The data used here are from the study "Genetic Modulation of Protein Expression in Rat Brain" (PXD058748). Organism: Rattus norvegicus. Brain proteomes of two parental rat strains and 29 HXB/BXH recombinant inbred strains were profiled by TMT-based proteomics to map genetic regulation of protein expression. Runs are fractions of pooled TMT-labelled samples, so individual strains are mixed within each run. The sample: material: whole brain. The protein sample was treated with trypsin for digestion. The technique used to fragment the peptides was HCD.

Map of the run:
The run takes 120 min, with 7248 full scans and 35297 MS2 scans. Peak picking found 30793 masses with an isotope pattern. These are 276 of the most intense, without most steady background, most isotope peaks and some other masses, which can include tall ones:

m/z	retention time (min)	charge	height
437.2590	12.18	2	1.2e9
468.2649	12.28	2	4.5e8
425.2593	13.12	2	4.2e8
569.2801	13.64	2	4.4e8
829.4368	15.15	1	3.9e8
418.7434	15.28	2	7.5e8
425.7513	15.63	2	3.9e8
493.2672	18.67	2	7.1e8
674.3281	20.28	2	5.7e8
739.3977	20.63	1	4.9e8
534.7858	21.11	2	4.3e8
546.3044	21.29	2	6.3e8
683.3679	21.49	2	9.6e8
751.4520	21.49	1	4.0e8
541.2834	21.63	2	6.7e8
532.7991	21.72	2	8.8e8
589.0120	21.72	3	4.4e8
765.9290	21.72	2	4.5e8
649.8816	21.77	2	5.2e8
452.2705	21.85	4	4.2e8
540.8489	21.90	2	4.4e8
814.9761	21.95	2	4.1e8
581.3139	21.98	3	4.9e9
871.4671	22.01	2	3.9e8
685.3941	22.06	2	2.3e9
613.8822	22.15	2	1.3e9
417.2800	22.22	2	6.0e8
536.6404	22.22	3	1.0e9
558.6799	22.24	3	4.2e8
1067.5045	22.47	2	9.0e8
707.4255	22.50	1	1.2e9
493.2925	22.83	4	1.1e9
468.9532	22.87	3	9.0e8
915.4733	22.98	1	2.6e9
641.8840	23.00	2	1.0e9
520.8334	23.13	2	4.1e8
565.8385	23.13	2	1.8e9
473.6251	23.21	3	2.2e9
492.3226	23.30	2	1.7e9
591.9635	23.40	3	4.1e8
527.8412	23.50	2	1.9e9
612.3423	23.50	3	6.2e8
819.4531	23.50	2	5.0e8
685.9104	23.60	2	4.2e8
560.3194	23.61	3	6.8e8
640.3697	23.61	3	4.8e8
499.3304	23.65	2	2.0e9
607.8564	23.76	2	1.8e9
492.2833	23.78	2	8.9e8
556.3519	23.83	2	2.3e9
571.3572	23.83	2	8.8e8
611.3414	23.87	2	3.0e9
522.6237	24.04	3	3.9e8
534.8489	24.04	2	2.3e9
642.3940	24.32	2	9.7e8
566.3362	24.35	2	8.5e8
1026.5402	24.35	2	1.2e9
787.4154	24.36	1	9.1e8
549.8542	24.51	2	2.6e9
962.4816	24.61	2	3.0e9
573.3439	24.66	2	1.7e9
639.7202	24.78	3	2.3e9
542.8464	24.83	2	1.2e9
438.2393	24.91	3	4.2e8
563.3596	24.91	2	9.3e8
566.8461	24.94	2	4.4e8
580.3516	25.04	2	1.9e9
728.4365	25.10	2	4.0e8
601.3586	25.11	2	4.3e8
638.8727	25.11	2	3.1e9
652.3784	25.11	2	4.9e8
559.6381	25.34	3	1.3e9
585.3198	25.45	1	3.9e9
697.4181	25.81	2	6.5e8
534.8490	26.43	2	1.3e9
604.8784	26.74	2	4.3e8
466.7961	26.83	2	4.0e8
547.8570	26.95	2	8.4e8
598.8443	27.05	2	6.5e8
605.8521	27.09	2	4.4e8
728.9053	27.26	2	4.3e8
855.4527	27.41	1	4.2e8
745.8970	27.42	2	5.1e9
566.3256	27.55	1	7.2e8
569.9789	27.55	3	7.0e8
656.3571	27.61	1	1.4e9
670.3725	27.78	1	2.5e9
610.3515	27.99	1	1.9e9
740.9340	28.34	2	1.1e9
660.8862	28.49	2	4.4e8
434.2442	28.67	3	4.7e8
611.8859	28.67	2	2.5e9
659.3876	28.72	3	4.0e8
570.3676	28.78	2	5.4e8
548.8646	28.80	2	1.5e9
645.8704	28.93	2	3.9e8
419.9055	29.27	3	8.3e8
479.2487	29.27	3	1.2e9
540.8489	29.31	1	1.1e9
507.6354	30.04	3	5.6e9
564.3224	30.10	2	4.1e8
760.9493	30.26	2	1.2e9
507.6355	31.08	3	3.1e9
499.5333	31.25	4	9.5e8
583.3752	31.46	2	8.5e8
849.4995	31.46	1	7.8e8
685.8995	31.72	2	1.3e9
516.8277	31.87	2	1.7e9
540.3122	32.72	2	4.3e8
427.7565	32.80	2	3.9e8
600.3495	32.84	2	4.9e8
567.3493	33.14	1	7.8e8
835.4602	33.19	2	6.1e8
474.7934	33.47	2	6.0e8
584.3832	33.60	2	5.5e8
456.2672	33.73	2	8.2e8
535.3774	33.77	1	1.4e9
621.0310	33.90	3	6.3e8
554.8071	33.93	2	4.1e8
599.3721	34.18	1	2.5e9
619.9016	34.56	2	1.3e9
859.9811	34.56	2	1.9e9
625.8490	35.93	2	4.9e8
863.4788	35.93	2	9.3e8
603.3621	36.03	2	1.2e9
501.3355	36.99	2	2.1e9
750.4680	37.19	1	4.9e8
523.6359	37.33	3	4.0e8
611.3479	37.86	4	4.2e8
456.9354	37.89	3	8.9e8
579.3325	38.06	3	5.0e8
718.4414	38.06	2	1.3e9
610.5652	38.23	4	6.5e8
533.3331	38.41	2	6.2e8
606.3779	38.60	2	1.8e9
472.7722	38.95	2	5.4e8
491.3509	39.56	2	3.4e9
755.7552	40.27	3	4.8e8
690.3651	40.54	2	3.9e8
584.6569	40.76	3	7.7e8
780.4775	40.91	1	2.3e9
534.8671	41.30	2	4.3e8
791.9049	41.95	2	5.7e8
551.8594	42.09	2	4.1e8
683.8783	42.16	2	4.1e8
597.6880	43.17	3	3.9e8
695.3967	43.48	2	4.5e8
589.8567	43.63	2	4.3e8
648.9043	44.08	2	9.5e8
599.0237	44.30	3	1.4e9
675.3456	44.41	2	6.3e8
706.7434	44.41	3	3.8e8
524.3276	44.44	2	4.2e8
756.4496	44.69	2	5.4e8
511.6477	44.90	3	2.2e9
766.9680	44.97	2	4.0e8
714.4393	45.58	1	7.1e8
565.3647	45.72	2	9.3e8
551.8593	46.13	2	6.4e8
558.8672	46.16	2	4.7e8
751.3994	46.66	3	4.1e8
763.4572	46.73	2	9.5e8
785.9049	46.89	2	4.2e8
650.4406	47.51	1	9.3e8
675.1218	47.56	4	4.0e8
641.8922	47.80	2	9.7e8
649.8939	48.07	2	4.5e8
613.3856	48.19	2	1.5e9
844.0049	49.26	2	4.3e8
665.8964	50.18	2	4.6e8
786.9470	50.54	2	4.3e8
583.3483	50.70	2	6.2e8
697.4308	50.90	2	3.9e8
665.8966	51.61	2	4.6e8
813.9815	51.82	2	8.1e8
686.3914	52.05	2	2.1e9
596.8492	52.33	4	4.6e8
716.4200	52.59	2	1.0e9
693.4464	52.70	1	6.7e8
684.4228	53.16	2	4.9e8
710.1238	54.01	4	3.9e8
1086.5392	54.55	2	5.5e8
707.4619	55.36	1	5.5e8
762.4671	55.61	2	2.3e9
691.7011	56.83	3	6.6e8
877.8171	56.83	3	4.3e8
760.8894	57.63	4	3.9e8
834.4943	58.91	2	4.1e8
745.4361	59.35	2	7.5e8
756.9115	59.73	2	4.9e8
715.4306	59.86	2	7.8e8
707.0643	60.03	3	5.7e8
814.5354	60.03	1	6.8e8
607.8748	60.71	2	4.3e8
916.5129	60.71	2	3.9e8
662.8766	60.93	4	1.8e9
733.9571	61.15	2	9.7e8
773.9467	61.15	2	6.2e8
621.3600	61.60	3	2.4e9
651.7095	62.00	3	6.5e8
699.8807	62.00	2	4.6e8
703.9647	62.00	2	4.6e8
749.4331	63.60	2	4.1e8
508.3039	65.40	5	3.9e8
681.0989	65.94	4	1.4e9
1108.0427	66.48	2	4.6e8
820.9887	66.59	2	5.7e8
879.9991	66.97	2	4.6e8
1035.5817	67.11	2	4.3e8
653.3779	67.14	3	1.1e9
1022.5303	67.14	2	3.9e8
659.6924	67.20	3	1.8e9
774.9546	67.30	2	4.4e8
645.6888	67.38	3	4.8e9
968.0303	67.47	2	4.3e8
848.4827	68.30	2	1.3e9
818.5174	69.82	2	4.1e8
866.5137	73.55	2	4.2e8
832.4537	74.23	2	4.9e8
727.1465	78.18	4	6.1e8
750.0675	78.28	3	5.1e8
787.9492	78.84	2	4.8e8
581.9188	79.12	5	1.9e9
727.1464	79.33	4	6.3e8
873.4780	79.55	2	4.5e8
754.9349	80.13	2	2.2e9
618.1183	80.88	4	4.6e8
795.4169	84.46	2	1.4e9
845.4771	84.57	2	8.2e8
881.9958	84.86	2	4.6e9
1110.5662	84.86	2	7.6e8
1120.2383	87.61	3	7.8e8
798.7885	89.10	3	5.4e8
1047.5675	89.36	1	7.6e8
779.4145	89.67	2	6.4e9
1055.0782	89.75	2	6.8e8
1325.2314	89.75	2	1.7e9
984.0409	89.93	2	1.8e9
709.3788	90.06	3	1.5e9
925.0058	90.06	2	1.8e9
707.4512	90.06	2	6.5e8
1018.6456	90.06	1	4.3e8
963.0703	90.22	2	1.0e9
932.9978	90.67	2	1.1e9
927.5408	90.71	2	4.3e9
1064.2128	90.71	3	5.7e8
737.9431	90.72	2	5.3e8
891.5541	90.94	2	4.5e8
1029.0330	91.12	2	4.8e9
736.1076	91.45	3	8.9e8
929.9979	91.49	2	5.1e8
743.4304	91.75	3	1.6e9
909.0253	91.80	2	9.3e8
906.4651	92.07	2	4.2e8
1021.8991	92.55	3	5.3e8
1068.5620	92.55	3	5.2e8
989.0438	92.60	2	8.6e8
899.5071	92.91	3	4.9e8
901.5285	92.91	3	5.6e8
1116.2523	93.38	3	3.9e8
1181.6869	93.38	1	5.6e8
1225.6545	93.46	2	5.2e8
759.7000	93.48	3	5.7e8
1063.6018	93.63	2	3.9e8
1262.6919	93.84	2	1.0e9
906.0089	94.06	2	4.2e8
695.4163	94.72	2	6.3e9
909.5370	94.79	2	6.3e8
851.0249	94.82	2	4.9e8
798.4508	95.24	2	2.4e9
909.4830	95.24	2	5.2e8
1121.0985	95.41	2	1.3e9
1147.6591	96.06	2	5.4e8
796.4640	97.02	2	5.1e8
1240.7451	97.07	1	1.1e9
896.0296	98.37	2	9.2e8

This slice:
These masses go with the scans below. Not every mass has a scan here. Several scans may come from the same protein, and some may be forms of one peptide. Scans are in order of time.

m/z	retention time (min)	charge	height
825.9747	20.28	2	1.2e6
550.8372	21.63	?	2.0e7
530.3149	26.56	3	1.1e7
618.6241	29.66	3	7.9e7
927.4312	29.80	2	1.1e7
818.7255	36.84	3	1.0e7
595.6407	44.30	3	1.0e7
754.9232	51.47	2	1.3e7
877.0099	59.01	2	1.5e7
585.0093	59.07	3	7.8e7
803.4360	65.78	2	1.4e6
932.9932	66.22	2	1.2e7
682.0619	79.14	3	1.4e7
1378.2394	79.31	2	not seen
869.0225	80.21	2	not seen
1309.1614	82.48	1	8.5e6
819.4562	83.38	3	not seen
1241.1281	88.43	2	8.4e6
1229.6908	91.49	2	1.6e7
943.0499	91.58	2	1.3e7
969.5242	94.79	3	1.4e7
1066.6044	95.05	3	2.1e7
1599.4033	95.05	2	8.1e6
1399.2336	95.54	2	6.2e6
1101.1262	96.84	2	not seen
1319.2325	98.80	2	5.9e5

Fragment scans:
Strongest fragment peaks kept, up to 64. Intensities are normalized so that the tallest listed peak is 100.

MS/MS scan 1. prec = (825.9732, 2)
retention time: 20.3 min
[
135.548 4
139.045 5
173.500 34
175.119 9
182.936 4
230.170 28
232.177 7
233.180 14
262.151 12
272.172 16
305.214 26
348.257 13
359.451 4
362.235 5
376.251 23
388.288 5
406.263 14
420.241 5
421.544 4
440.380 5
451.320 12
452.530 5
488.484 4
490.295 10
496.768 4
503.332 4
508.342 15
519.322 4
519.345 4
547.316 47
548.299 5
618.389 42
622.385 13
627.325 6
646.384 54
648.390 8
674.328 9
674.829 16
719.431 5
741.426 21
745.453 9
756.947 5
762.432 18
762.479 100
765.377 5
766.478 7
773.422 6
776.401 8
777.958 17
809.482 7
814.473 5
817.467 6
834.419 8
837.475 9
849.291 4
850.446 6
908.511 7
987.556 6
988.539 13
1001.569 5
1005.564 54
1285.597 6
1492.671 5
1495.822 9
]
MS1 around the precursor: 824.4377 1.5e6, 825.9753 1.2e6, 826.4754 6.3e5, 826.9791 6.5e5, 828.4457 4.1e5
Match: [TMTpro]-ANGVPASQNGK[TMTpro]
Match confidence: confident
From: Nucleolar and coiled-body phosphoprotein 1 (Nolc1, P41777)
Assignments: 305.214: intact tag, 348.257: a1, 376.251: b1, 451.320: y1, 490.295: b2, 508.342: y2, 519.322: a3, 547.316: b3, 618.389: a4, 622.385: y3, 646.384: b4, 814.473: b6, 817.467: prec-NH3^2, 837.475: y5, 908.511: y6, 987.556: y7-H2O, 988.539: y7-NH3, 1005.564: y7

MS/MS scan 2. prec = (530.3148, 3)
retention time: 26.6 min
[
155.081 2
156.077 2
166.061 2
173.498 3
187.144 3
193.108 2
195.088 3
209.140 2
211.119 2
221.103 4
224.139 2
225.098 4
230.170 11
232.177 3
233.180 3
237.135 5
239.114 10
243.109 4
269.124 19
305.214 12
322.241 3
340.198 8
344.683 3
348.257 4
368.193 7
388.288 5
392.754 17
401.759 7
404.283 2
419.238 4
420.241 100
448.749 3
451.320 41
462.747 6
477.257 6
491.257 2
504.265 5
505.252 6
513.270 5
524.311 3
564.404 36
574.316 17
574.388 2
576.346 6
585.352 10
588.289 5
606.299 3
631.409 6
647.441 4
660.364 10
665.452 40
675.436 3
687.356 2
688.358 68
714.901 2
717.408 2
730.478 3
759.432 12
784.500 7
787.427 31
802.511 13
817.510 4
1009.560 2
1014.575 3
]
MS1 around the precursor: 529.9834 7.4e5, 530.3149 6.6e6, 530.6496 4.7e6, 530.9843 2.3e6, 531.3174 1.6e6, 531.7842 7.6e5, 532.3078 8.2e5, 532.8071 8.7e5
Match: [TMTpro]-DPGNVHTLK[TMTpro]
Match confidence: confident
From: Neurexin-2 (Nrxn2, Q63374)
Assignments: 155.081: PG internal, 209.140: VH-CO internal, 211.119: HT-CO internal, 221.103: HT-H2O internal, 237.135: VH internal, 239.114: HT internal, 269.124: PGN internal, 305.214: intact tag, 368.193: PGNV internal, 392.754: y4-H2O^2, 401.759: y4^2, 420.241: b1, 451.320: y1, 462.747: b6^2, 504.265: b7-H2O^2, 505.252: PGNVH internal, 513.270: b7^2, 524.311: prec-H2O^3, 564.404: y2, 574.316: b3, 576.346: y8-H2O^2, 585.352: y8^2, 606.299: PGNVHT internal, 647.441: y3-H2O, 660.364: a4, 665.452: y3, 688.358: b4, 759.432: a5, 784.500: y4-H2O, 787.427: b5, 802.511: y4

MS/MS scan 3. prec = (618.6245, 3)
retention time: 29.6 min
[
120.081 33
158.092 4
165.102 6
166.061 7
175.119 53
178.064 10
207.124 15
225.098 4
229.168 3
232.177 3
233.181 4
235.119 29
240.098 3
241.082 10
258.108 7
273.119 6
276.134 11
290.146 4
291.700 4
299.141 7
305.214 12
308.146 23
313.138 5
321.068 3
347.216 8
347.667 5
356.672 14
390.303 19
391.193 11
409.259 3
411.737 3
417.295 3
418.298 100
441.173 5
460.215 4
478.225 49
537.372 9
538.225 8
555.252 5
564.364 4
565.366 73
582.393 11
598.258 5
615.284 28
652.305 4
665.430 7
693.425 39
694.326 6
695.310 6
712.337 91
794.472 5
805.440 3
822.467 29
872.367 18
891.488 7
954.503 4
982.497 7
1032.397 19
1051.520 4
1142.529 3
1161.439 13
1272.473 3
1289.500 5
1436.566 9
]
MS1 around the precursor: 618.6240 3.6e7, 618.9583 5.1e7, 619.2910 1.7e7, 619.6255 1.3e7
Match: [TMTpro]-LFQEC[Carbamidomethyl]C[Carbamidomethyl]PHSTDR
Match confidence: confident
From: Heterogeneous nuclear ribonucleoprotein K (Hnrnpk, P61980)
Assignments: 120.081: imm. F, 158.092: y1-NH3, 175.119: y1, 207.124: PH-CO internal, 225.098: HS internal, 235.119: PH internal, 240.098: QE-H2O internal, 258.108: QE internal, 273.119: y2-NH3, 276.134: FQ internal, 290.146: y2, 299.141: y5-H2O^2, 305.214: intact tag, 308.146: y5^2, 321.068: C[Carbamidomethyl]C[Carbamidomethyl] internal, 347.667: y6-H2O^2, 356.672: y6^2, 390.303: a1, 391.193: y3, 418.298: b1, 441.173: HSTD internal, 460.215: y4-H2O, 478.225: y4, 537.372: a2, 538.225: PHSTD internal, 565.366: b2, 598.258: y5-NH3, 615.284: y5, 665.430: a3, 693.425: b3, 694.326: y6-H2O, 695.310: y6-NH3, 712.337: y6, 794.472: a4, 805.440: b4-NH3, 822.467: b4, 872.367: y7, 954.503: a5, 982.497: b5, 1032.397: y8, 1142.529: b6, 1161.439: y9, 1272.473: y10-NH3, 1289.500: y10, 1436.566: y11

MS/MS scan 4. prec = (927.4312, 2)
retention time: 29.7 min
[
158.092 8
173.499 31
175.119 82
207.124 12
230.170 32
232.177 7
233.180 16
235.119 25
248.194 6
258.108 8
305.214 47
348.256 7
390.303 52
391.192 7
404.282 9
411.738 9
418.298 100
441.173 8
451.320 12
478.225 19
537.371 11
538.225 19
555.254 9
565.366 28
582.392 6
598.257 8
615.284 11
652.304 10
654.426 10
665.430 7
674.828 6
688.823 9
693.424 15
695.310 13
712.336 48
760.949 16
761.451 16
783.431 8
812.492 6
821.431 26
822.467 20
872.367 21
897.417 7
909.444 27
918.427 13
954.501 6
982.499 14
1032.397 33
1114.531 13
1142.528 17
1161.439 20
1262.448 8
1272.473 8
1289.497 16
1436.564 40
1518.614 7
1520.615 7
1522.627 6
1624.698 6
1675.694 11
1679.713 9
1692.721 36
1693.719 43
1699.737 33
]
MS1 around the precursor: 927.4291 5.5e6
The same neutral mass as scan 3, in a different charge state and at about the same time. Recurring here: scan 3's y4, y5, y6, y7, y8, y9, y10 and y11.
Match: [TMTpro]-LFQEC[Carbamidomethyl]C[Carbamidomethyl]PHSTDR
Match confidence: confident
From: Heterogeneous nuclear ribonucleoprotein K (Hnrnpk, P61980)
Assignments: 158.092: y1-NH3, 175.119: y1, 207.124: PH-CO internal, 235.119: PH internal, 258.108: QE internal, 305.214: intact tag, 390.303: a1, 391.192: y3, 418.298: b1, 441.173: HSTD internal, 478.225: y4, 537.371: a2, 538.225: PHSTD internal, 565.366: b2, 598.257: y5-NH3, 615.284: y5, 665.430: a3, 688.823: b8^2, 693.424: b3, 695.310: y6-NH3, 712.336: y6, 822.467: b4, 872.367: y7, 918.427: prec-H2O^2, 954.501: a5, 982.499: b5, 1032.397: y8, 1114.531: a6, 1142.528: b6, 1161.439: y9, 1272.473: y10-NH3, 1289.497: y10, 1436.564: y11

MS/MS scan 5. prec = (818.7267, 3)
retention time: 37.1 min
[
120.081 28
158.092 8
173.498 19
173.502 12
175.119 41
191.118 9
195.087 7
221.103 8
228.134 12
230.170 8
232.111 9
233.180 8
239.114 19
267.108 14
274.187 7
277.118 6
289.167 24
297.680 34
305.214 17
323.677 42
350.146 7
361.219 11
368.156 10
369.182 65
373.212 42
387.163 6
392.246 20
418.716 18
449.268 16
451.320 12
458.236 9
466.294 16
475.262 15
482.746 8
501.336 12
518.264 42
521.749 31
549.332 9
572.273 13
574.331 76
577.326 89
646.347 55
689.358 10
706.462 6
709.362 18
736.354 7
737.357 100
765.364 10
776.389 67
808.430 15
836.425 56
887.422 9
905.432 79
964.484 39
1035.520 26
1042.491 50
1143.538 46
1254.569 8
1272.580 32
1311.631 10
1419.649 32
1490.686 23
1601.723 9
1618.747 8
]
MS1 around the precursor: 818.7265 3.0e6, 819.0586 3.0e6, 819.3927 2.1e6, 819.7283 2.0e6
Match: [TMTpro]-SGQC[Carbamidomethyl]VQAFETHESDVNSVR
Match confidence: confident
From: Guanine nucleotide-binding protein subunit beta-5 (Gnb5, P62882)
Assignments: 120.081: imm. F, 158.092: y1-NH3, 175.119: y1, 221.103: TH-H2O internal, 228.134: VQ internal, 239.114: TH internal, 267.108: HE internal, 274.187: y2, 277.118: FE internal, 305.214: intact tag, 350.146: ETH-H2O internal, 361.219: y3, 368.156: ETH internal, 392.246: b1, 449.268: b2, 458.236: y4-NH3, 475.262: y4, 521.749: y9^2, 549.332: a3, 572.273: y10^2, 574.331: y5, 577.326: b3, 689.358: y6, 709.362: a4, 737.357: b4, 776.389: y7, 808.430: a5, 836.425: b5, 887.422: y8-H2O, 905.432: y8, 964.484: b6, 1035.520: b7, 1042.491: y9, 1143.538: y10, 1254.569: y11-H2O, 1272.580: y11, 1311.631: b9, 1419.649: y12, 1490.686: y13, 1601.723: y14-NH3, 1618.747: y14

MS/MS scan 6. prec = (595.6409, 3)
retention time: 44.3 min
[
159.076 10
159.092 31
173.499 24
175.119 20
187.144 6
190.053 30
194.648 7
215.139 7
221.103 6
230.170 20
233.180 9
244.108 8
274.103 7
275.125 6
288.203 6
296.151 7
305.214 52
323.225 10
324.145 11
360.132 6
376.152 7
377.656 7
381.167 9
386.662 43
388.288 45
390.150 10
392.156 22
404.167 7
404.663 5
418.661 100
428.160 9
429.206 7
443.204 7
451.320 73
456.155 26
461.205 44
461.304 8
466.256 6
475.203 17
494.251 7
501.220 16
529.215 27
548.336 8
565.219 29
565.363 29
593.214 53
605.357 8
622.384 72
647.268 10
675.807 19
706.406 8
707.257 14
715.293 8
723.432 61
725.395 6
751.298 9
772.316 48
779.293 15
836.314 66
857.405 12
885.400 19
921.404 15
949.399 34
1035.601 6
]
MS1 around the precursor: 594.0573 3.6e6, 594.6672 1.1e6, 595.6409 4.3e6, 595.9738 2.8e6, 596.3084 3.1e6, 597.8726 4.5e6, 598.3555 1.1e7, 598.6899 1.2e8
Match: [Acetyl]-M[Oxidation]EHHWGLITGNK[TMTpro]
Match confidence: confident
From: von Willebrand factor A domain-containing protein 5A (Vwa5a, Q75WE7)
Assignments: 159.076: TG internal, 159.092: imm. W, 187.144: IT-CO internal, 190.053: b1, 215.139: IT internal, 244.108: WG internal, 275.125: HH internal, 296.151: HW-CO internal, 305.214: intact tag, 324.145: HW internal, 381.167: HWG internal, 390.150: b5^2, 392.156: b3-CH4SO, 404.167: EHH internal, 418.661: b6^2, 428.160: a3, 451.320: y1, 456.155: b3, 461.205: HHW internal, 475.203: b7^2, 494.251: HWGL internal, 529.215: b4-CH4SO, 548.336: y2-NH3, 565.219: a4, 565.363: y2, 593.214: b4, 605.357: y3-NH3, 622.384: y3, 706.406: y4-NH3, 715.293: b5-CH4SO, 723.432: y4, 725.395: y10-NH3^2, 751.298: a5, 772.316: b6-CH4SO, 779.293: b5, 836.314: b6, 885.400: b7-CH4SO, 921.404: a7, 949.399: b7

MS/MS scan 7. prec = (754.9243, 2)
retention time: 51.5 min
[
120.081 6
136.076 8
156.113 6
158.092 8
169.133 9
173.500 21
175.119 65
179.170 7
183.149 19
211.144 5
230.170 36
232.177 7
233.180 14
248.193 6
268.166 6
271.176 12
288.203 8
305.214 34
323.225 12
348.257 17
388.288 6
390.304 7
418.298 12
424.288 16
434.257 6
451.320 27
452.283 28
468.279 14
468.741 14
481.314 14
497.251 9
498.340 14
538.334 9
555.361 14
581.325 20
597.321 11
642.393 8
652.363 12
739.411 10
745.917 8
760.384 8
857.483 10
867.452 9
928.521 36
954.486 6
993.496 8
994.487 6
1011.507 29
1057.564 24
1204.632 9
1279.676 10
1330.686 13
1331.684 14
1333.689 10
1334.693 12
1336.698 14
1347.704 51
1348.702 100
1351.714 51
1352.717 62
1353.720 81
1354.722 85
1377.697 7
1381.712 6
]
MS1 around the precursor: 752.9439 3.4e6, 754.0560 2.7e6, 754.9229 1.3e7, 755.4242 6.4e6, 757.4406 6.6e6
Match: [TMTpro]-FEATNSGPILR
Match confidence: confident
From: IQ motif containing GTPase activating protein 2 (Iqgap2, A0A8I6AM38)
Assignments: 120.081: imm. F, 158.092: y1-NH3, 175.119: y1, 268.166: GPI internal, 271.176: y2-NH3, 288.203: y2, 305.214: intact tag, 424.288: a1, 452.283: b1, 481.314: y4-NH3, 498.340: y4, 538.334: y5-NH3, 555.361: y5, 581.325: b2, 642.393: y6, 652.363: b3, 739.411: y7-NH3, 745.917: prec-H2O^2, 857.483: y8, 867.452: b5, 928.521: y9, 954.486: b6, 993.496: b7-H2O, 994.487: b7-NH3, 1011.507: b7, 1057.564: y10

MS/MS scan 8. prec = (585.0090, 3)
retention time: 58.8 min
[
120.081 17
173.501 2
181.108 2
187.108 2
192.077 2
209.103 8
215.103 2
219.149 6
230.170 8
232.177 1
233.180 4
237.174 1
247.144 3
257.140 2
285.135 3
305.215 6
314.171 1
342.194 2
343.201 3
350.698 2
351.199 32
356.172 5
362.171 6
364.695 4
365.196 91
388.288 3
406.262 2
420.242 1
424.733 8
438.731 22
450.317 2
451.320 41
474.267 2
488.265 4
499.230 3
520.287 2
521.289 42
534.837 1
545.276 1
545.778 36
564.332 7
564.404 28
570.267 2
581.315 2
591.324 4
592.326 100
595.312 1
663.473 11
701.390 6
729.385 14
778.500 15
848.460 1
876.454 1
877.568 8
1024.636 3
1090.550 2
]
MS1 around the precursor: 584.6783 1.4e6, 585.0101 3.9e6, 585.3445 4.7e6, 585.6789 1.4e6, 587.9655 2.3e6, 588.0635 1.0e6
Match: [TMTpro]-TDAHFVDVIK[TMTpro]
Match confidence: confident
From: Adenylate cyclase type 9 (Adcy9, M0R5U4)
Assignments: 120.081: imm. F, 181.108: AH-CO internal, 187.108: VD-CO internal, 209.103: AH internal, 215.103: VD internal, 219.149: FV-CO internal, 247.144: FV internal, 257.140: HF-CO internal, 285.135: HF internal, 305.215: intact tag, 314.171: VDV internal, 356.172: AHF internal, 362.171: FVD internal, 365.196: b4^2, 406.262: b1, 438.731: b5^2, 451.320: y1, 488.265: b6^2, 499.230: HFVD internal, 521.289: b2, 545.778: b7^2, 564.332: a3, 564.404: y2, 592.326: b3, 595.312: b8^2, 663.473: y3, 701.390: a4, 729.385: b4, 778.500: y4, 848.460: a5, 876.454: b5, 877.568: y5, 1024.636: y6, 1090.550: b7

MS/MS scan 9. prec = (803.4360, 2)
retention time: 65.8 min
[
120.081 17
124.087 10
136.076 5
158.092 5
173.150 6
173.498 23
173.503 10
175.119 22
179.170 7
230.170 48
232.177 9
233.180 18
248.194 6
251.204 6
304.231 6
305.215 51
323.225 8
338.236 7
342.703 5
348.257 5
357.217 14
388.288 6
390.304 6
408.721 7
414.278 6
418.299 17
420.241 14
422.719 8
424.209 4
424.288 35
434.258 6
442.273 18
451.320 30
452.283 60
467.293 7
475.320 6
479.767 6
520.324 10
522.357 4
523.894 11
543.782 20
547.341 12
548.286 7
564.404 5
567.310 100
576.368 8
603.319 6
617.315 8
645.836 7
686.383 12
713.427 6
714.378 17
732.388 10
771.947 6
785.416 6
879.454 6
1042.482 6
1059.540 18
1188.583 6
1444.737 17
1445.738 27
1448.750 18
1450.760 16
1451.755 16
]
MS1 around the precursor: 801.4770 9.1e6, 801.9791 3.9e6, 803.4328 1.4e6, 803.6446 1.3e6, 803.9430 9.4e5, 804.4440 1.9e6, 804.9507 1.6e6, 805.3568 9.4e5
Match: [TMTpro]-LEHC[Carbamidomethyl]IEFVVR
Match confidence: probable
From: NT-3 growth factor receptor (Ntrk3, Q03351)
Assignments: 120.081: imm. F, 158.092: y1-NH3, 175.119: y1, 305.215: intact tag, 390.304: a1, 418.299: b1, 520.324: y4, 543.782: b6^2, 547.341: b2, 617.315: b7^2, 1059.540: y8, 1188.583: y9

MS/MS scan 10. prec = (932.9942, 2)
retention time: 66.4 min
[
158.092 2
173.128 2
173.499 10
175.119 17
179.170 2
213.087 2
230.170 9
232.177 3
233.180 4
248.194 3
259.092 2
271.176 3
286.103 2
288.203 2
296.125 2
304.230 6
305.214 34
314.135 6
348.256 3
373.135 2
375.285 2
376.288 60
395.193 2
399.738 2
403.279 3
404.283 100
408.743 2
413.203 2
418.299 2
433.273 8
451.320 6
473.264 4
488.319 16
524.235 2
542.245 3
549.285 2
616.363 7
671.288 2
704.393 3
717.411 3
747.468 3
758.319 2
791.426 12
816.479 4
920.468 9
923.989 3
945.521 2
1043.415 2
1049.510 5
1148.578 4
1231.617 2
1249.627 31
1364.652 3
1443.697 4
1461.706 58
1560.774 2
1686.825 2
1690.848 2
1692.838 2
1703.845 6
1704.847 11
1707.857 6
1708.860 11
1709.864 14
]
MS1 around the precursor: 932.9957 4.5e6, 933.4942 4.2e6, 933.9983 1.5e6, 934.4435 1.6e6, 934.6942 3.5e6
Match: [TMTpro]-VPDTVEESSESILR
Match confidence: confident
From: Tyrosine-protein phosphatase non-receptor type 2 (Ptpn2, P35233)
Assignments: 158.092: y1-NH3, 175.119: y1, 213.087: PD internal, 259.092: EE internal, 271.176: y2-NH3, 288.203: y2, 296.125: PDT-H2O internal, 305.214: intact tag, 314.135: PDT internal, 376.288: a1, 404.283: b1, 413.203: PDTV internal, 488.319: y4, 542.245: PDTVE internal, 616.363: b3, 671.288: PDTVEE internal, 704.393: y6, 717.411: b4, 791.426: y7, 816.479: b5, 920.468: y8, 923.989: prec-H2O^2, 945.521: b6, 1049.510: y9, 1148.578: y10, 1231.617: y11-H2O, 1249.627: y11, 1364.652: y12, 1443.697: y13-H2O, 1461.706: y13

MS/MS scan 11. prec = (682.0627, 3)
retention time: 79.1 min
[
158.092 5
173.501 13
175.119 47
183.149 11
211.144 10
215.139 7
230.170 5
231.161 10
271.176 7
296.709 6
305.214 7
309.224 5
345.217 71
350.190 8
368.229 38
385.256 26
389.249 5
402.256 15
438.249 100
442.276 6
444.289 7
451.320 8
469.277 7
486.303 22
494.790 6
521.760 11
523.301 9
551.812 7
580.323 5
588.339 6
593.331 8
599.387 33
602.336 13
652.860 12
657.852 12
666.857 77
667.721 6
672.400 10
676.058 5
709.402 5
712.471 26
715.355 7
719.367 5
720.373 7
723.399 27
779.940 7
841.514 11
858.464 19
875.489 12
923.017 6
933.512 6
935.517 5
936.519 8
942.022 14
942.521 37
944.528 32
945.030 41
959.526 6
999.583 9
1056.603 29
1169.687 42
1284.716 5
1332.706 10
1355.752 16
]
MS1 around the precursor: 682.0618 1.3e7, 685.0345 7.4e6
Match: [TMTpro]-RLDADLGGTEILTPLR
Match confidence: confident
From: von Willebrand factor A domain-containing protein 5A (Vwa5a, Q75WE7)
Assignments: 158.092: y1-NH3, 175.119: y1, 183.149: PL-CO internal, 211.144: PL internal, 215.139: LT internal, 231.161: b1^2, 271.176: y2-NH3, 305.214: intact tag, 345.217: b3^2, 368.229: y3-NH3, 385.256: y3, 438.249: b5^2, 469.277: y4-NH3, 486.303: y4, 494.790: b6^2, 523.301: b7^2, 551.812: b8^2, 593.331: b9-H2O^2, 599.387: y5, 602.336: b9^2, 657.852: b10-H2O^2, 666.857: b10^2, 672.400: b3-NH3, 676.058: prec-H2O^3, 712.471: y6, 723.399: b11^2, 779.940: b12^2, 841.514: y7, 858.464: b5-NH3, 875.489: b5, 999.583: y9, 1056.603: y10, 1169.687: y11, 1284.716: y12, 1332.706: b10, 1355.752: y13

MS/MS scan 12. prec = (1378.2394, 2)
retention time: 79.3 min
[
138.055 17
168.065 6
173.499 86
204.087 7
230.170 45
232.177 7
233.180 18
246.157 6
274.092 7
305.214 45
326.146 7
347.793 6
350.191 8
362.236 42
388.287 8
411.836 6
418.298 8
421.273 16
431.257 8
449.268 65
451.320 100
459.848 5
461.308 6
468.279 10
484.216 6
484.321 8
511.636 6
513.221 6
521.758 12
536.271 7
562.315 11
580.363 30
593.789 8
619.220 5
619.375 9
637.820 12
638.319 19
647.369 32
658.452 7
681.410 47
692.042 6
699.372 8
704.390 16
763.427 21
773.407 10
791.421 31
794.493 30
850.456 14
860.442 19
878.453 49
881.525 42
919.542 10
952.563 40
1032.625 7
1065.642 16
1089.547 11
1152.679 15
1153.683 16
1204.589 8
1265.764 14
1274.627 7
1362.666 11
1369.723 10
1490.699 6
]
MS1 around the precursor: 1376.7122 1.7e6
Match: [TMTpro]-GSPTGSSPNNASELSLASLTEK[TMTpro]
Match confidence: confident
From: Sperm antigen with calponin homology and coiled-coil domains 1 (Specc1, A0A0G2K5D7)
Assignments: 305.214: intact tag, 326.146: PNN internal, 362.236: b1, 421.273: a2, 431.257: b2-H2O, 449.268: b2, 451.320: y1, 484.216: PNNAS internal, 580.363: y2, 619.375: a4, 647.369: b4, 681.410: y3, 704.390: b5, 763.427: a6, 773.407: b6-H2O, 791.421: b6, 794.493: y4, 850.456: a7, 860.442: b7-H2O, 878.453: b7, 881.525: y5, 952.563: y6, 1065.642: y7, 1089.547: b9, 1152.679: y8, 1153.683: y8+i, 1265.764: y9, 1274.627: b11, 1369.723: prec-NH3^2, 1490.699: b13

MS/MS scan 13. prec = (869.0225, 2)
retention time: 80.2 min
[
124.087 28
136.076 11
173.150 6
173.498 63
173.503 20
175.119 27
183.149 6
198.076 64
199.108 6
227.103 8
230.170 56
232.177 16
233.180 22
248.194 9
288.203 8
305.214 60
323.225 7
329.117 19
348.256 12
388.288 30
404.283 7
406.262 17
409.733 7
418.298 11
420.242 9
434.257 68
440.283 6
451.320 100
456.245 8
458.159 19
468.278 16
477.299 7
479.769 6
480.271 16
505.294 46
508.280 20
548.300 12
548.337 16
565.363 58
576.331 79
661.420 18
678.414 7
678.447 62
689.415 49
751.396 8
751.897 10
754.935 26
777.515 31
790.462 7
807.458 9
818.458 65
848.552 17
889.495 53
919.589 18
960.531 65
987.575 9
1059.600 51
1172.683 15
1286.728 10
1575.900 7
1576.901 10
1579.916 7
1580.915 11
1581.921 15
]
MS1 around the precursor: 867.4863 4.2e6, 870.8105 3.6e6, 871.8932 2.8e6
Match: [TMTpro]-EAALEAAVLNK[TMTpro]
Match confidence: confident
From: Family with sequence similarity 120 member A (Fam120a, D4AB03)
Assignments: 305.214: intact tag, 406.262: a1, 434.257: b1, 451.320: y1, 477.299: a2, 505.294: b2, 548.337: a3, 565.363: y2, 576.331: b3, 661.420: y3-NH3, 678.447: y3, 689.415: b4, 777.515: y4, 790.462: a5, 818.458: b5, 848.552: y5, 889.495: b6, 919.589: y6, 960.531: b7, 1059.600: b8, 1172.683: b9, 1286.728: b10

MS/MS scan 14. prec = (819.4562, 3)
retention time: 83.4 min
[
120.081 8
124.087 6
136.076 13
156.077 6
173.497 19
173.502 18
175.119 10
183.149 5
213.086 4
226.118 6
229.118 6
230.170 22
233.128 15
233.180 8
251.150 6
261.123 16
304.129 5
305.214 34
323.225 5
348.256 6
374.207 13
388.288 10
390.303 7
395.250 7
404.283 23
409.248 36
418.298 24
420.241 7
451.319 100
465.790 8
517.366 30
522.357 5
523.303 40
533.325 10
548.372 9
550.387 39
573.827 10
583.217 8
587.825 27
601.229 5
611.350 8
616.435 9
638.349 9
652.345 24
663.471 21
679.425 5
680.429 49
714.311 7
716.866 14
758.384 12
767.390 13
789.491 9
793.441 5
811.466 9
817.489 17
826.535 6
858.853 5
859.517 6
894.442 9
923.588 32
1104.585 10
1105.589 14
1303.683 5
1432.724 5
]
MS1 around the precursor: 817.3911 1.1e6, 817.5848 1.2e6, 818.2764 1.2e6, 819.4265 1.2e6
Match: [TMTpro]-VIYHLDEEETPYLVK[TMTpro]
Match confidence: confident
From: Dishevelled segment polarity protein 2 (Dvl2, D3ZB71)
Assignments: 136.076: imm. Y, 229.118: LD internal, 233.128: PY-CO internal, 251.150: HL internal, 261.123: PY internal, 305.214: intact tag, 374.207: PYL internal, 404.283: b1, 409.248: b4^2, 451.319: y1, 465.790: b5^2, 517.366: b2, 523.303: b6^2, 550.387: y2, 587.825: b7^2, 652.345: b8^2, 663.471: y3, 680.429: b3, 716.866: b9^2, 758.384: b10-H2O^2, 767.390: b10^2, 789.491: a4, 817.489: b4, 826.535: y4, 923.588: y5, 1303.683: b8, 1432.724: b9

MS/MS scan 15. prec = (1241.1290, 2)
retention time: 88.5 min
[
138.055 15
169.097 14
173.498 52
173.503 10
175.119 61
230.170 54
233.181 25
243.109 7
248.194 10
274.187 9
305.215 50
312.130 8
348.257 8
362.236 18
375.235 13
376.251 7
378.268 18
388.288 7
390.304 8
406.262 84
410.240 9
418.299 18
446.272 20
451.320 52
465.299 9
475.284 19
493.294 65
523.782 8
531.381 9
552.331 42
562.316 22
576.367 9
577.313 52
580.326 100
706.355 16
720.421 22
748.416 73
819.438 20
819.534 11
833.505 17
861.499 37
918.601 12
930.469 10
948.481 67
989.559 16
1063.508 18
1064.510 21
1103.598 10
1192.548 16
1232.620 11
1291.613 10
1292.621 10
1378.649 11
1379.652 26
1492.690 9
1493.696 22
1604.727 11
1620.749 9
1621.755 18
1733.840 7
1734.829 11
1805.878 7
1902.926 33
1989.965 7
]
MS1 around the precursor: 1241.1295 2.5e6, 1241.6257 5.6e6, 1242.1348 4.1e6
Match: [TMTpro]-TSSPAIQNSVEDELEMATVR
Match confidence: confident
From: Kv channel-interacting protein 4 (Kcnip4, Q99MG9)
Assignments: 169.097: PA internal, 175.119: y1, 243.109: QN internal, 274.187: y2, 305.215: intact tag, 375.235: y3, 378.268: a1, 406.262: b1, 410.240: PAIQ internal, 446.272: y4, 465.299: a2, 475.284: b2-H2O, 493.294: b2, 552.331: a3, 562.316: b3-H2O, 577.313: y5, 580.326: b3, 706.355: y6, 720.421: a5, 748.416: b5, 819.438: y7, 833.505: a6, 861.499: b6, 930.469: y8-H2O, 948.481: y8, 989.559: b7, 1063.508: y9, 1064.510: y9+i, 1103.598: b8, 1192.548: y10, 1232.620: prec-NH3^2, 1291.613: y11, 1292.621: y11+i, 1378.649: y12, 1492.690: y13, 1620.749: y14, 1733.840: y15, 1734.829: y15+i

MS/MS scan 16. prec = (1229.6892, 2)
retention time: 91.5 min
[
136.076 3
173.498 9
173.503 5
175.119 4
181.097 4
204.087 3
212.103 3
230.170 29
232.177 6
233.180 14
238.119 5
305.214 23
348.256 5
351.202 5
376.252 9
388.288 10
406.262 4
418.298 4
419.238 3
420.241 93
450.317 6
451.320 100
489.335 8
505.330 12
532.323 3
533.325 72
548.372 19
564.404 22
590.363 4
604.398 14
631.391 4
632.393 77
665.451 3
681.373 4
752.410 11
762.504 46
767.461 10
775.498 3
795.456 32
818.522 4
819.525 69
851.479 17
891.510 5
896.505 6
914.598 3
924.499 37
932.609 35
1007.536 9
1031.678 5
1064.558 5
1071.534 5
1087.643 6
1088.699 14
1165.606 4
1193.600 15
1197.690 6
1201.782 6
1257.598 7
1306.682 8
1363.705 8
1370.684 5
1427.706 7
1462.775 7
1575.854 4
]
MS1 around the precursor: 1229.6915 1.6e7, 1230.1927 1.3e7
Match: [TMTpro]-DIVYEM[Oxidation]GELGVLGPTIK[TMTpro]
Match confidence: confident
From: Glutaryl-CoA dehydrogenase, mitochondrial (Gcdh, A6IY64)
Assignments: 136.076: imm. Y, 305.214: intact tag, 420.241: b1, 451.320: y1, 505.330: a2, 533.325: b2, 564.404: y2, 604.398: a3, 632.393: b3, 665.451: y3, 762.504: y4, 767.461: a4, 795.456: b4, 819.525: y5, 896.505: a5, 914.598: y6-H2O, 924.499: b5, 932.609: y6, 1007.536: b6-CH4SO, 1031.678: y7, 1064.558: b7-CH4SO, 1071.534: b6, 1088.699: y8, 1193.600: b8-CH4SO, 1197.690: prec-CH4SO^2, 1201.782: y9, 1257.598: b8, 1306.682: b9-CH4SO, 1363.705: b10-CH4SO, 1370.684: b9, 1427.706: b10, 1462.775: b11-CH4SO, 1575.854: b12-CH4SO

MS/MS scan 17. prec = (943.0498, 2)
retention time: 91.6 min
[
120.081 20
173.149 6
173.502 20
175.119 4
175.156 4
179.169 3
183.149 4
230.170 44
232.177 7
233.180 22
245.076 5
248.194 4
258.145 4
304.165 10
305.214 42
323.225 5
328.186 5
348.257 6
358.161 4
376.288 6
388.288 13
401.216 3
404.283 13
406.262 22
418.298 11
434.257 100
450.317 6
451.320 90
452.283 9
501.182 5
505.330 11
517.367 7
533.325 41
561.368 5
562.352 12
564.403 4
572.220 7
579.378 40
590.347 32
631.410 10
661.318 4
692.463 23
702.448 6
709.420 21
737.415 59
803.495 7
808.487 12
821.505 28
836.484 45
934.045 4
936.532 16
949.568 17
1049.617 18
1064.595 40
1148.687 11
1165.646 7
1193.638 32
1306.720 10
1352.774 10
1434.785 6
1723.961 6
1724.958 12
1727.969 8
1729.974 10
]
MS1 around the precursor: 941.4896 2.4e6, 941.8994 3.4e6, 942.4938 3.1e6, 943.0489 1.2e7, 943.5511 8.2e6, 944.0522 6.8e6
Match: [TMTpro]-EVGFVLDEIQK[TMTpro]
Match confidence: confident
From: Attractin-like protein 1 (Atrnl1, A0A8I5Y1Z3)
Assignments: 120.081: imm. F, 245.076: DE internal, 304.165: VGF internal, 305.214: intact tag, 328.186: VLD internal, 358.161: LDE internal, 406.262: a1, 434.257: b1, 451.320: y1, 505.330: a2, 533.325: b2, 561.368: y2-H2O, 562.352: a3, 579.378: y2, 590.347: b3, 692.463: y3, 709.420: a4, 737.415: b4, 803.495: y4-H2O, 808.487: a5, 821.505: y4, 836.484: b5, 934.045: prec-H2O^2, 936.532: y5, 949.568: b6, 1049.617: y6, 1064.595: b7, 1148.687: y7, 1165.646: a8, 1193.638: b8, 1306.720: b9, 1352.774: y9, 1434.785: b10

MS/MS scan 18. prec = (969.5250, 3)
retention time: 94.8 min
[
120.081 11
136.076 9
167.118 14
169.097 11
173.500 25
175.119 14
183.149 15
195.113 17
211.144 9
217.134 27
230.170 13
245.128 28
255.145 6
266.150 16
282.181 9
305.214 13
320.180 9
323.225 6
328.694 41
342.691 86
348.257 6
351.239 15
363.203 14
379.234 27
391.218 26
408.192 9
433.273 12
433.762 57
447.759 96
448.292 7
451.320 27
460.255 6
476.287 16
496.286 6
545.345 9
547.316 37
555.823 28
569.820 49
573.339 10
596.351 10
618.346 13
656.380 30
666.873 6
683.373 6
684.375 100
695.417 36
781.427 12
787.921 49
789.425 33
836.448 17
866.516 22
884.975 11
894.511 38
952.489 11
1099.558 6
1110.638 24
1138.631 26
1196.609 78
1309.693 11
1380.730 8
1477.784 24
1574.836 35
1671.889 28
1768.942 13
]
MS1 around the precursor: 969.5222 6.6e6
Match: [TMTpro]-QNHPLPFPPPPALPFYPASVYPR
Match confidence: confident
From: Family with sequence similarity 120 member A (Fam120a, D4AB03)
Assignments: 120.081: imm. F, 136.076: imm. Y, 167.118: PP-CO internal, 169.097: PA internal, 175.119: y1, 183.149: PL-CO internal, 195.113: PP internal, 211.144: PL internal, 217.134: PF-CO internal, 245.128: PF internal, 255.145: y2-NH3, 266.150: PPA internal, 282.181: PAL internal, 305.214: intact tag, 342.691: b3^2, 363.203: PPPA internal, 379.234: PPAL internal, 391.218: b4^2, 408.192: PFY internal, 433.273: b1, 447.759: b5^2, 460.255: PPPPA internal, 476.287: PPPAL internal, 496.286: b6^2, 547.316: b2, 569.820: b7^2, 573.339: PPPPAL internal, 618.346: b8^2, 656.380: a3, 666.873: b9^2, 684.375: b3, 781.427: b4, 787.921: y14^2, 789.425: y7, 836.448: y15^2, 866.516: a5, 884.975: y16^2, 894.511: b5, 952.489: y8, 1099.558: y9, 1110.638: a7, 1138.631: b7, 1196.609: y10, 1309.693: y11, 1380.730: y12, 1477.784: y13, 1574.836: y14, 1671.889: y15, 1768.942: y16

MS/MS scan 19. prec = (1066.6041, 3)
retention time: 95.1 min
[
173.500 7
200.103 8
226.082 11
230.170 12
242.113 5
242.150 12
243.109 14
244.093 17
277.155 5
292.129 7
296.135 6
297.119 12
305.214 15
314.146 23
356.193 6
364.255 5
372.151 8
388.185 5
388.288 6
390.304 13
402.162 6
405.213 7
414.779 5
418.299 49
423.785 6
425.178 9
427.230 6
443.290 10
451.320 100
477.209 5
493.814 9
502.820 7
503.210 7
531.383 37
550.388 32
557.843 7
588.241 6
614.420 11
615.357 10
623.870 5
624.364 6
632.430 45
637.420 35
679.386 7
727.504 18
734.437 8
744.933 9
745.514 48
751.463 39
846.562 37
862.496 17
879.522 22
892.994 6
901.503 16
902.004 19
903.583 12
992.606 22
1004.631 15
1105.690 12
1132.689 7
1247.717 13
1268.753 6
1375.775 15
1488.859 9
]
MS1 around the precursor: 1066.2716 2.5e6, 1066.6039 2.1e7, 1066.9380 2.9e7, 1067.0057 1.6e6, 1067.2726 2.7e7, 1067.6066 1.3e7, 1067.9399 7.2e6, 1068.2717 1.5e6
Match: [TMTpro]-IITITGTQDQIQNAQYLLQNSVK[TMTpro]
Match confidence: confident
From: Heterogeneous nuclear ribonucleoprotein K (Hnrnpk, P61980)
Assignments: 200.103: AQ internal, 242.150: QI internal, 243.109: QN internal, 244.093: QD internal, 277.155: YL internal, 292.129: QY internal, 305.214: intact tag, 314.146: QNA internal, 356.193: IQN internal, 372.151: QDQ internal, 388.185: TGTQ internal, 390.304: a1, 402.162: GTQD internal, 405.213: QYL internal, 418.299: b1, 427.230: IQNA internal, 451.320: y1, 477.209: NAQY internal, 531.383: b2, 550.388: y2, 614.420: b3-H2O, 632.430: b3, 637.420: y3, 727.504: b4-H2O, 745.514: b4, 751.463: y4, 846.562: b5, 862.496: y5-NH3, 879.522: y5, 903.583: b6, 992.606: y6, 1004.631: b7, 1105.690: y7, 1132.689: b8, 1247.717: b9, 1268.753: y8, 1375.775: b10, 1488.859: b11

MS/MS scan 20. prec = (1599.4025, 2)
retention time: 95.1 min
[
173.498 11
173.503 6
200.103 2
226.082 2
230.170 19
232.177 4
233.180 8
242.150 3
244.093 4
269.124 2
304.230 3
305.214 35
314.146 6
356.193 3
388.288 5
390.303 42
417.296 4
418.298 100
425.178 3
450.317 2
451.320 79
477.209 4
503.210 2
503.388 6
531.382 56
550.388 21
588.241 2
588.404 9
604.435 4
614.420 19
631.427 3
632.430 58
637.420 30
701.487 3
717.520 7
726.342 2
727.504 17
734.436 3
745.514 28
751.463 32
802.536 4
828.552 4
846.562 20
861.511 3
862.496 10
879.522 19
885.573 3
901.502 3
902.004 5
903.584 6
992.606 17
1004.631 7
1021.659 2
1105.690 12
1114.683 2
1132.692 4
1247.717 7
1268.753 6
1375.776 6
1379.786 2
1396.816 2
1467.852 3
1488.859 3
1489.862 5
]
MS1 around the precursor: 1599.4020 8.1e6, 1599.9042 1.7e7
The same neutral mass as scan 19, at another charge and at about the same time. Shared peaks include scan 19's y1, y2, y3, y4, y5, y6, y7 and y8.
Match: [TMTpro]-IITITGTQDQIQNAQYLLQNSVK[TMTpro]
Match confidence: confident
From: Heterogeneous nuclear ribonucleoprotein K (Hnrnpk, P61980)
Assignments: 200.103: AQ internal, 242.150: QI internal, 244.093: QD internal, 305.214: intact tag, 314.146: QNA internal, 356.193: IQN internal, 390.303: a1, 418.298: b1, 451.320: y1, 477.209: NAQY internal, 503.388: a2, 531.382: b2, 550.388: y2, 604.435: a3, 614.420: b3-H2O, 632.430: b3, 637.420: y3, 717.520: a4, 727.504: b4-H2O, 734.436: y4-NH3, 745.514: b4, 751.463: y4, 828.552: b5-H2O, 846.562: b5, 861.511: y5-H2O, 862.496: y5-NH3, 879.522: y5, 885.573: b6-H2O, 903.584: b6, 992.606: y6, 1004.631: b7, 1105.690: y7, 1114.683: b8-H2O, 1132.692: b8, 1247.717: b9, 1268.753: y8, 1375.776: b10, 1379.786: y9-NH3, 1396.816: y9, 1467.852: y10, 1488.859: b11, 1489.862: b11+i

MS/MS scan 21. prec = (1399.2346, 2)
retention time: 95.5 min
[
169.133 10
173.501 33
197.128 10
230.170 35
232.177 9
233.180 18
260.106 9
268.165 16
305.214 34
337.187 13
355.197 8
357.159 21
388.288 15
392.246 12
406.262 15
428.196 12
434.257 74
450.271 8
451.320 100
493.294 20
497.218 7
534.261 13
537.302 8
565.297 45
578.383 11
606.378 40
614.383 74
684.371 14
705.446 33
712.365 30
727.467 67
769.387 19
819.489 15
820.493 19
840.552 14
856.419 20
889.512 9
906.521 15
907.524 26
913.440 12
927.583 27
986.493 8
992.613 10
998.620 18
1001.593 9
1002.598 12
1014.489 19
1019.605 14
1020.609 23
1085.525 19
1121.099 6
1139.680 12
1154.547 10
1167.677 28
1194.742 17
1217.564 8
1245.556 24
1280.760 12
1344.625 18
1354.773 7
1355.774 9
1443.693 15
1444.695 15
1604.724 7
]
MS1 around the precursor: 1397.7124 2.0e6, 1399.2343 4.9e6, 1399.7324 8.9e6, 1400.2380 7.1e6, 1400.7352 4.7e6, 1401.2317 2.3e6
Match: [TMTpro]-EMFGSGTAC[Carbamidomethyl]VVC[Carbamidomethyl]PVASILYK[TMTpro]
Match confidence: confident
From: Branched-chain-amino-acid aminotransferase, cytosolic (Bcat1, P54690)
Assignments: 169.133: PV-CO internal, 197.128: PV internal, 260.106: C[Carbamidomethyl]V internal, 268.165: PVA internal, 305.214: intact tag, 355.197: PVAS internal, 357.159: VC[Carbamidomethyl]P internal, 406.262: a1, 428.196: C[Carbamidomethyl]PVA internal, 434.257: b1, 451.320: y1, 537.302: a2, 565.297: b2, 614.383: y2, 684.371: a3, 712.365: b3, 727.467: y3, 769.387: b4, 840.552: y4, 856.419: b5, 913.440: b6, 927.583: y5, 986.493: a7, 998.620: y6, 1014.489: b7, 1085.525: b8, 1194.742: y8, 1217.564: a9, 1245.556: b9, 1344.625: b10, 1354.773: y9, 1355.774: y9+i, 1443.693: b11, 1444.695: b11+i

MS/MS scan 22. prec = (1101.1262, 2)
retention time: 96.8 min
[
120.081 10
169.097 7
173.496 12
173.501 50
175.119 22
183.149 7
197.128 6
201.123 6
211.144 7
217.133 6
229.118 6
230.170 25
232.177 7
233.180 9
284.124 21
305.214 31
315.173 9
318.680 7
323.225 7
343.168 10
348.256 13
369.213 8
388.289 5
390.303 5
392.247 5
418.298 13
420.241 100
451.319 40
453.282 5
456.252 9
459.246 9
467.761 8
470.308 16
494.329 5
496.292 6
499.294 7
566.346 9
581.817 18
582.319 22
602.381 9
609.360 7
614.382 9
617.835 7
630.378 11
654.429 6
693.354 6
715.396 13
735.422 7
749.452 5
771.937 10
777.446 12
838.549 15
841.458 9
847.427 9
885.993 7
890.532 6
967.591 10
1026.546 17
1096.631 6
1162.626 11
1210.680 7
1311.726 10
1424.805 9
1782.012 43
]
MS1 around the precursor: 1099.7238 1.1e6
Match: [TMTpro]-DPLFLTNEELAALPVVR
Match confidence: confident
From: Tyrosine-protein phosphatase non-receptor type 13 (Ptpn13, G3V9S3)
Assignments: 120.081: imm. F, 175.119: y1, 305.214: intact tag, 392.247: a1, 420.241: b1, 453.282: y4-NH3, 470.308: y4, 602.381: a3, 630.378: b3, 654.429: y6, 749.452: a4, 777.446: b4, 838.549: y8, 890.532: b5, 967.591: y9, 1096.631: y10, 1210.680: y11, 1311.726: y12, 1424.805: y13, 1782.012: y16

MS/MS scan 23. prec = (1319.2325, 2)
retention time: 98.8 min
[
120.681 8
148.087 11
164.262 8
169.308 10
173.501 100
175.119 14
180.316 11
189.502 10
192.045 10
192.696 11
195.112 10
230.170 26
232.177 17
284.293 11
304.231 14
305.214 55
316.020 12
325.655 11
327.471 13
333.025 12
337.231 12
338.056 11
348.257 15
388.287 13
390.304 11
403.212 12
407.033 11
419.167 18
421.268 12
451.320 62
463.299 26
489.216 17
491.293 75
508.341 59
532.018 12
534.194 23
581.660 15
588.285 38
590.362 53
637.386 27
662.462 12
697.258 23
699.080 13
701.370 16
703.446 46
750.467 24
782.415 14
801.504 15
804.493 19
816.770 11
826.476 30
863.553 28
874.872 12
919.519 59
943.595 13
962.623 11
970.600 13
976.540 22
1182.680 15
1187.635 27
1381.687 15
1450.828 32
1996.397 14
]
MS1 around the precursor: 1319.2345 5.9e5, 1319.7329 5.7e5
Match: [TMTpro]-WVLTDGPNPPYMVLLEGK[TMTpro]
Match confidence: confident
From: Nicastrin (Ncstn, Q8CGU6)
Assignments: 195.112: PP internal, 305.214: intact tag, 451.320: y1, 463.299: a1, 489.216: PPYM internal, 491.293: b1, 508.341: y2, 588.285: PPYMV internal, 590.362: b2, 637.386: y3, 701.370: PPYMVL internal, 703.446: b3, 750.467: y4, 804.493: b4, 863.553: y5, 919.519: b5, 962.623: y6, 976.540: b6, 1187.635: b8, 1450.828: y10

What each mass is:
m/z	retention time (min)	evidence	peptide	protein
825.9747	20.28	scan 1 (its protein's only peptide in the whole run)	[TMTpro]-ANGVPASQNGK[TMTpro]	Nolc1 (rests on one peptide)
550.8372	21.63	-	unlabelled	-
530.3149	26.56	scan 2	[TMTpro]-DPGNVHTLK[TMTpro]	Nrxn2
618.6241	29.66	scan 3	[TMTpro]-LFQEC[Carbamidomethyl]C[Carbamidomethyl]PHSTDR	Hnrnpk
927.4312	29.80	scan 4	[TMTpro]-LFQEC[Carbamidomethyl]C[Carbamidomethyl]PHSTDR	Hnrnpk
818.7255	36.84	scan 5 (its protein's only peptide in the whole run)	[TMTpro]-SGQC[Carbamidomethyl]VQAFETHESDVNSVR	Gnb5 (rests on one peptide)
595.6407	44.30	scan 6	[Acetyl]-M[Oxidation]EHHWGLITGNK[TMTpro]	Vwa5a
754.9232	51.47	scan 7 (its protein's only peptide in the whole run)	[TMTpro]-FEATNSGPILR	Iqgap2 (rests on one peptide)
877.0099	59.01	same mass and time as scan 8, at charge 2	[TMTpro]-TDAHFVDVIK[TMTpro]	Adcy9
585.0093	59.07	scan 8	[TMTpro]-TDAHFVDVIK[TMTpro]	Adcy9
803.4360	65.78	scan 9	[TMTpro]-LEHC[Carbamidomethyl]IEFVVR	Ntrk3
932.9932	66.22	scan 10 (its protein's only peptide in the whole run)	[TMTpro]-VPDTVEESSESILR	Ptpn2 (rests on one peptide)
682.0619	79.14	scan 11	[TMTpro]-RLDADLGGTEILTPLR	Vwa5a
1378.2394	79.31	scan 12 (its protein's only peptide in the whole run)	[TMTpro]-GSPTGSSPNNASELSLASLTEK[TMTpro]	Specc1 (rests on one peptide)
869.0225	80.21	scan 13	[TMTpro]-EAALEAAVLNK[TMTpro]	Fam120a
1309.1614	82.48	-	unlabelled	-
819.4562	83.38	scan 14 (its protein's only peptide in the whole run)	[TMTpro]-VIYHLDEEETPYLVK[TMTpro]	Dvl2 (rests on one peptide)
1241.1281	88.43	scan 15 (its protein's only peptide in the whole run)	[TMTpro]-TSSPAIQNSVEDELEMATVR	Kcnip4 (rests on one peptide)
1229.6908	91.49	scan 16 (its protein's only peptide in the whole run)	[TMTpro]-DIVYEM[Oxidation]GELGVLGPTIK[TMTpro]	Gcdh (rests on one peptide)
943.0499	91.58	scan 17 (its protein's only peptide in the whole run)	[TMTpro]-EVGFVLDEIQK[TMTpro]	Atrnl1 (rests on one peptide)
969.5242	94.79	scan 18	[TMTpro]-QNHPLPFPPPPALPFYPASVYPR	Fam120a
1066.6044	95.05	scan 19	[TMTpro]-IITITGTQDQIQNAQYLLQNSVK[TMTpro]	Hnrnpk
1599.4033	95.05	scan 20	[TMTpro]-IITITGTQDQIQNAQYLLQNSVK[TMTpro]	Hnrnpk
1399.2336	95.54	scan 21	[TMTpro]-EMFGSGTAC[Carbamidomethyl]VVC[Carbamidomethyl]PVASILYK[TMTpro]	Bcat1
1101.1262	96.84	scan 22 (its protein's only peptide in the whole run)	[TMTpro]-DPLFLTNEELAALPVVR	Ptpn13 (rests on one peptide)
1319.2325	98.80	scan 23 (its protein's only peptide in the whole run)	[TMTpro]-WVLTDGPNPPYMVLLEGK[TMTpro]	Ncstn (rests on one peptide)

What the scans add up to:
- Scans 3, 4, 19 and 20: 2 peptides of Heterogeneous nuclear ribonucleoprotein K (Hnrnpk, P61980). These scans cover residues 180-191 and 434-456 of its 463 residues.
- Scans 6 and 11: 2 peptides of von Willebrand factor A domain-containing protein 5A (Vwa5a, Q75WE7). These scans cover residues 1-12 and 359-374 of its 822 residues.
- Scans 13 and 18: 2 peptides of Family with sequence similarity 120 member A (Fam120a, D4AB03). These scans cover residues 849-871 and 1104-1114 of its 1116 residues.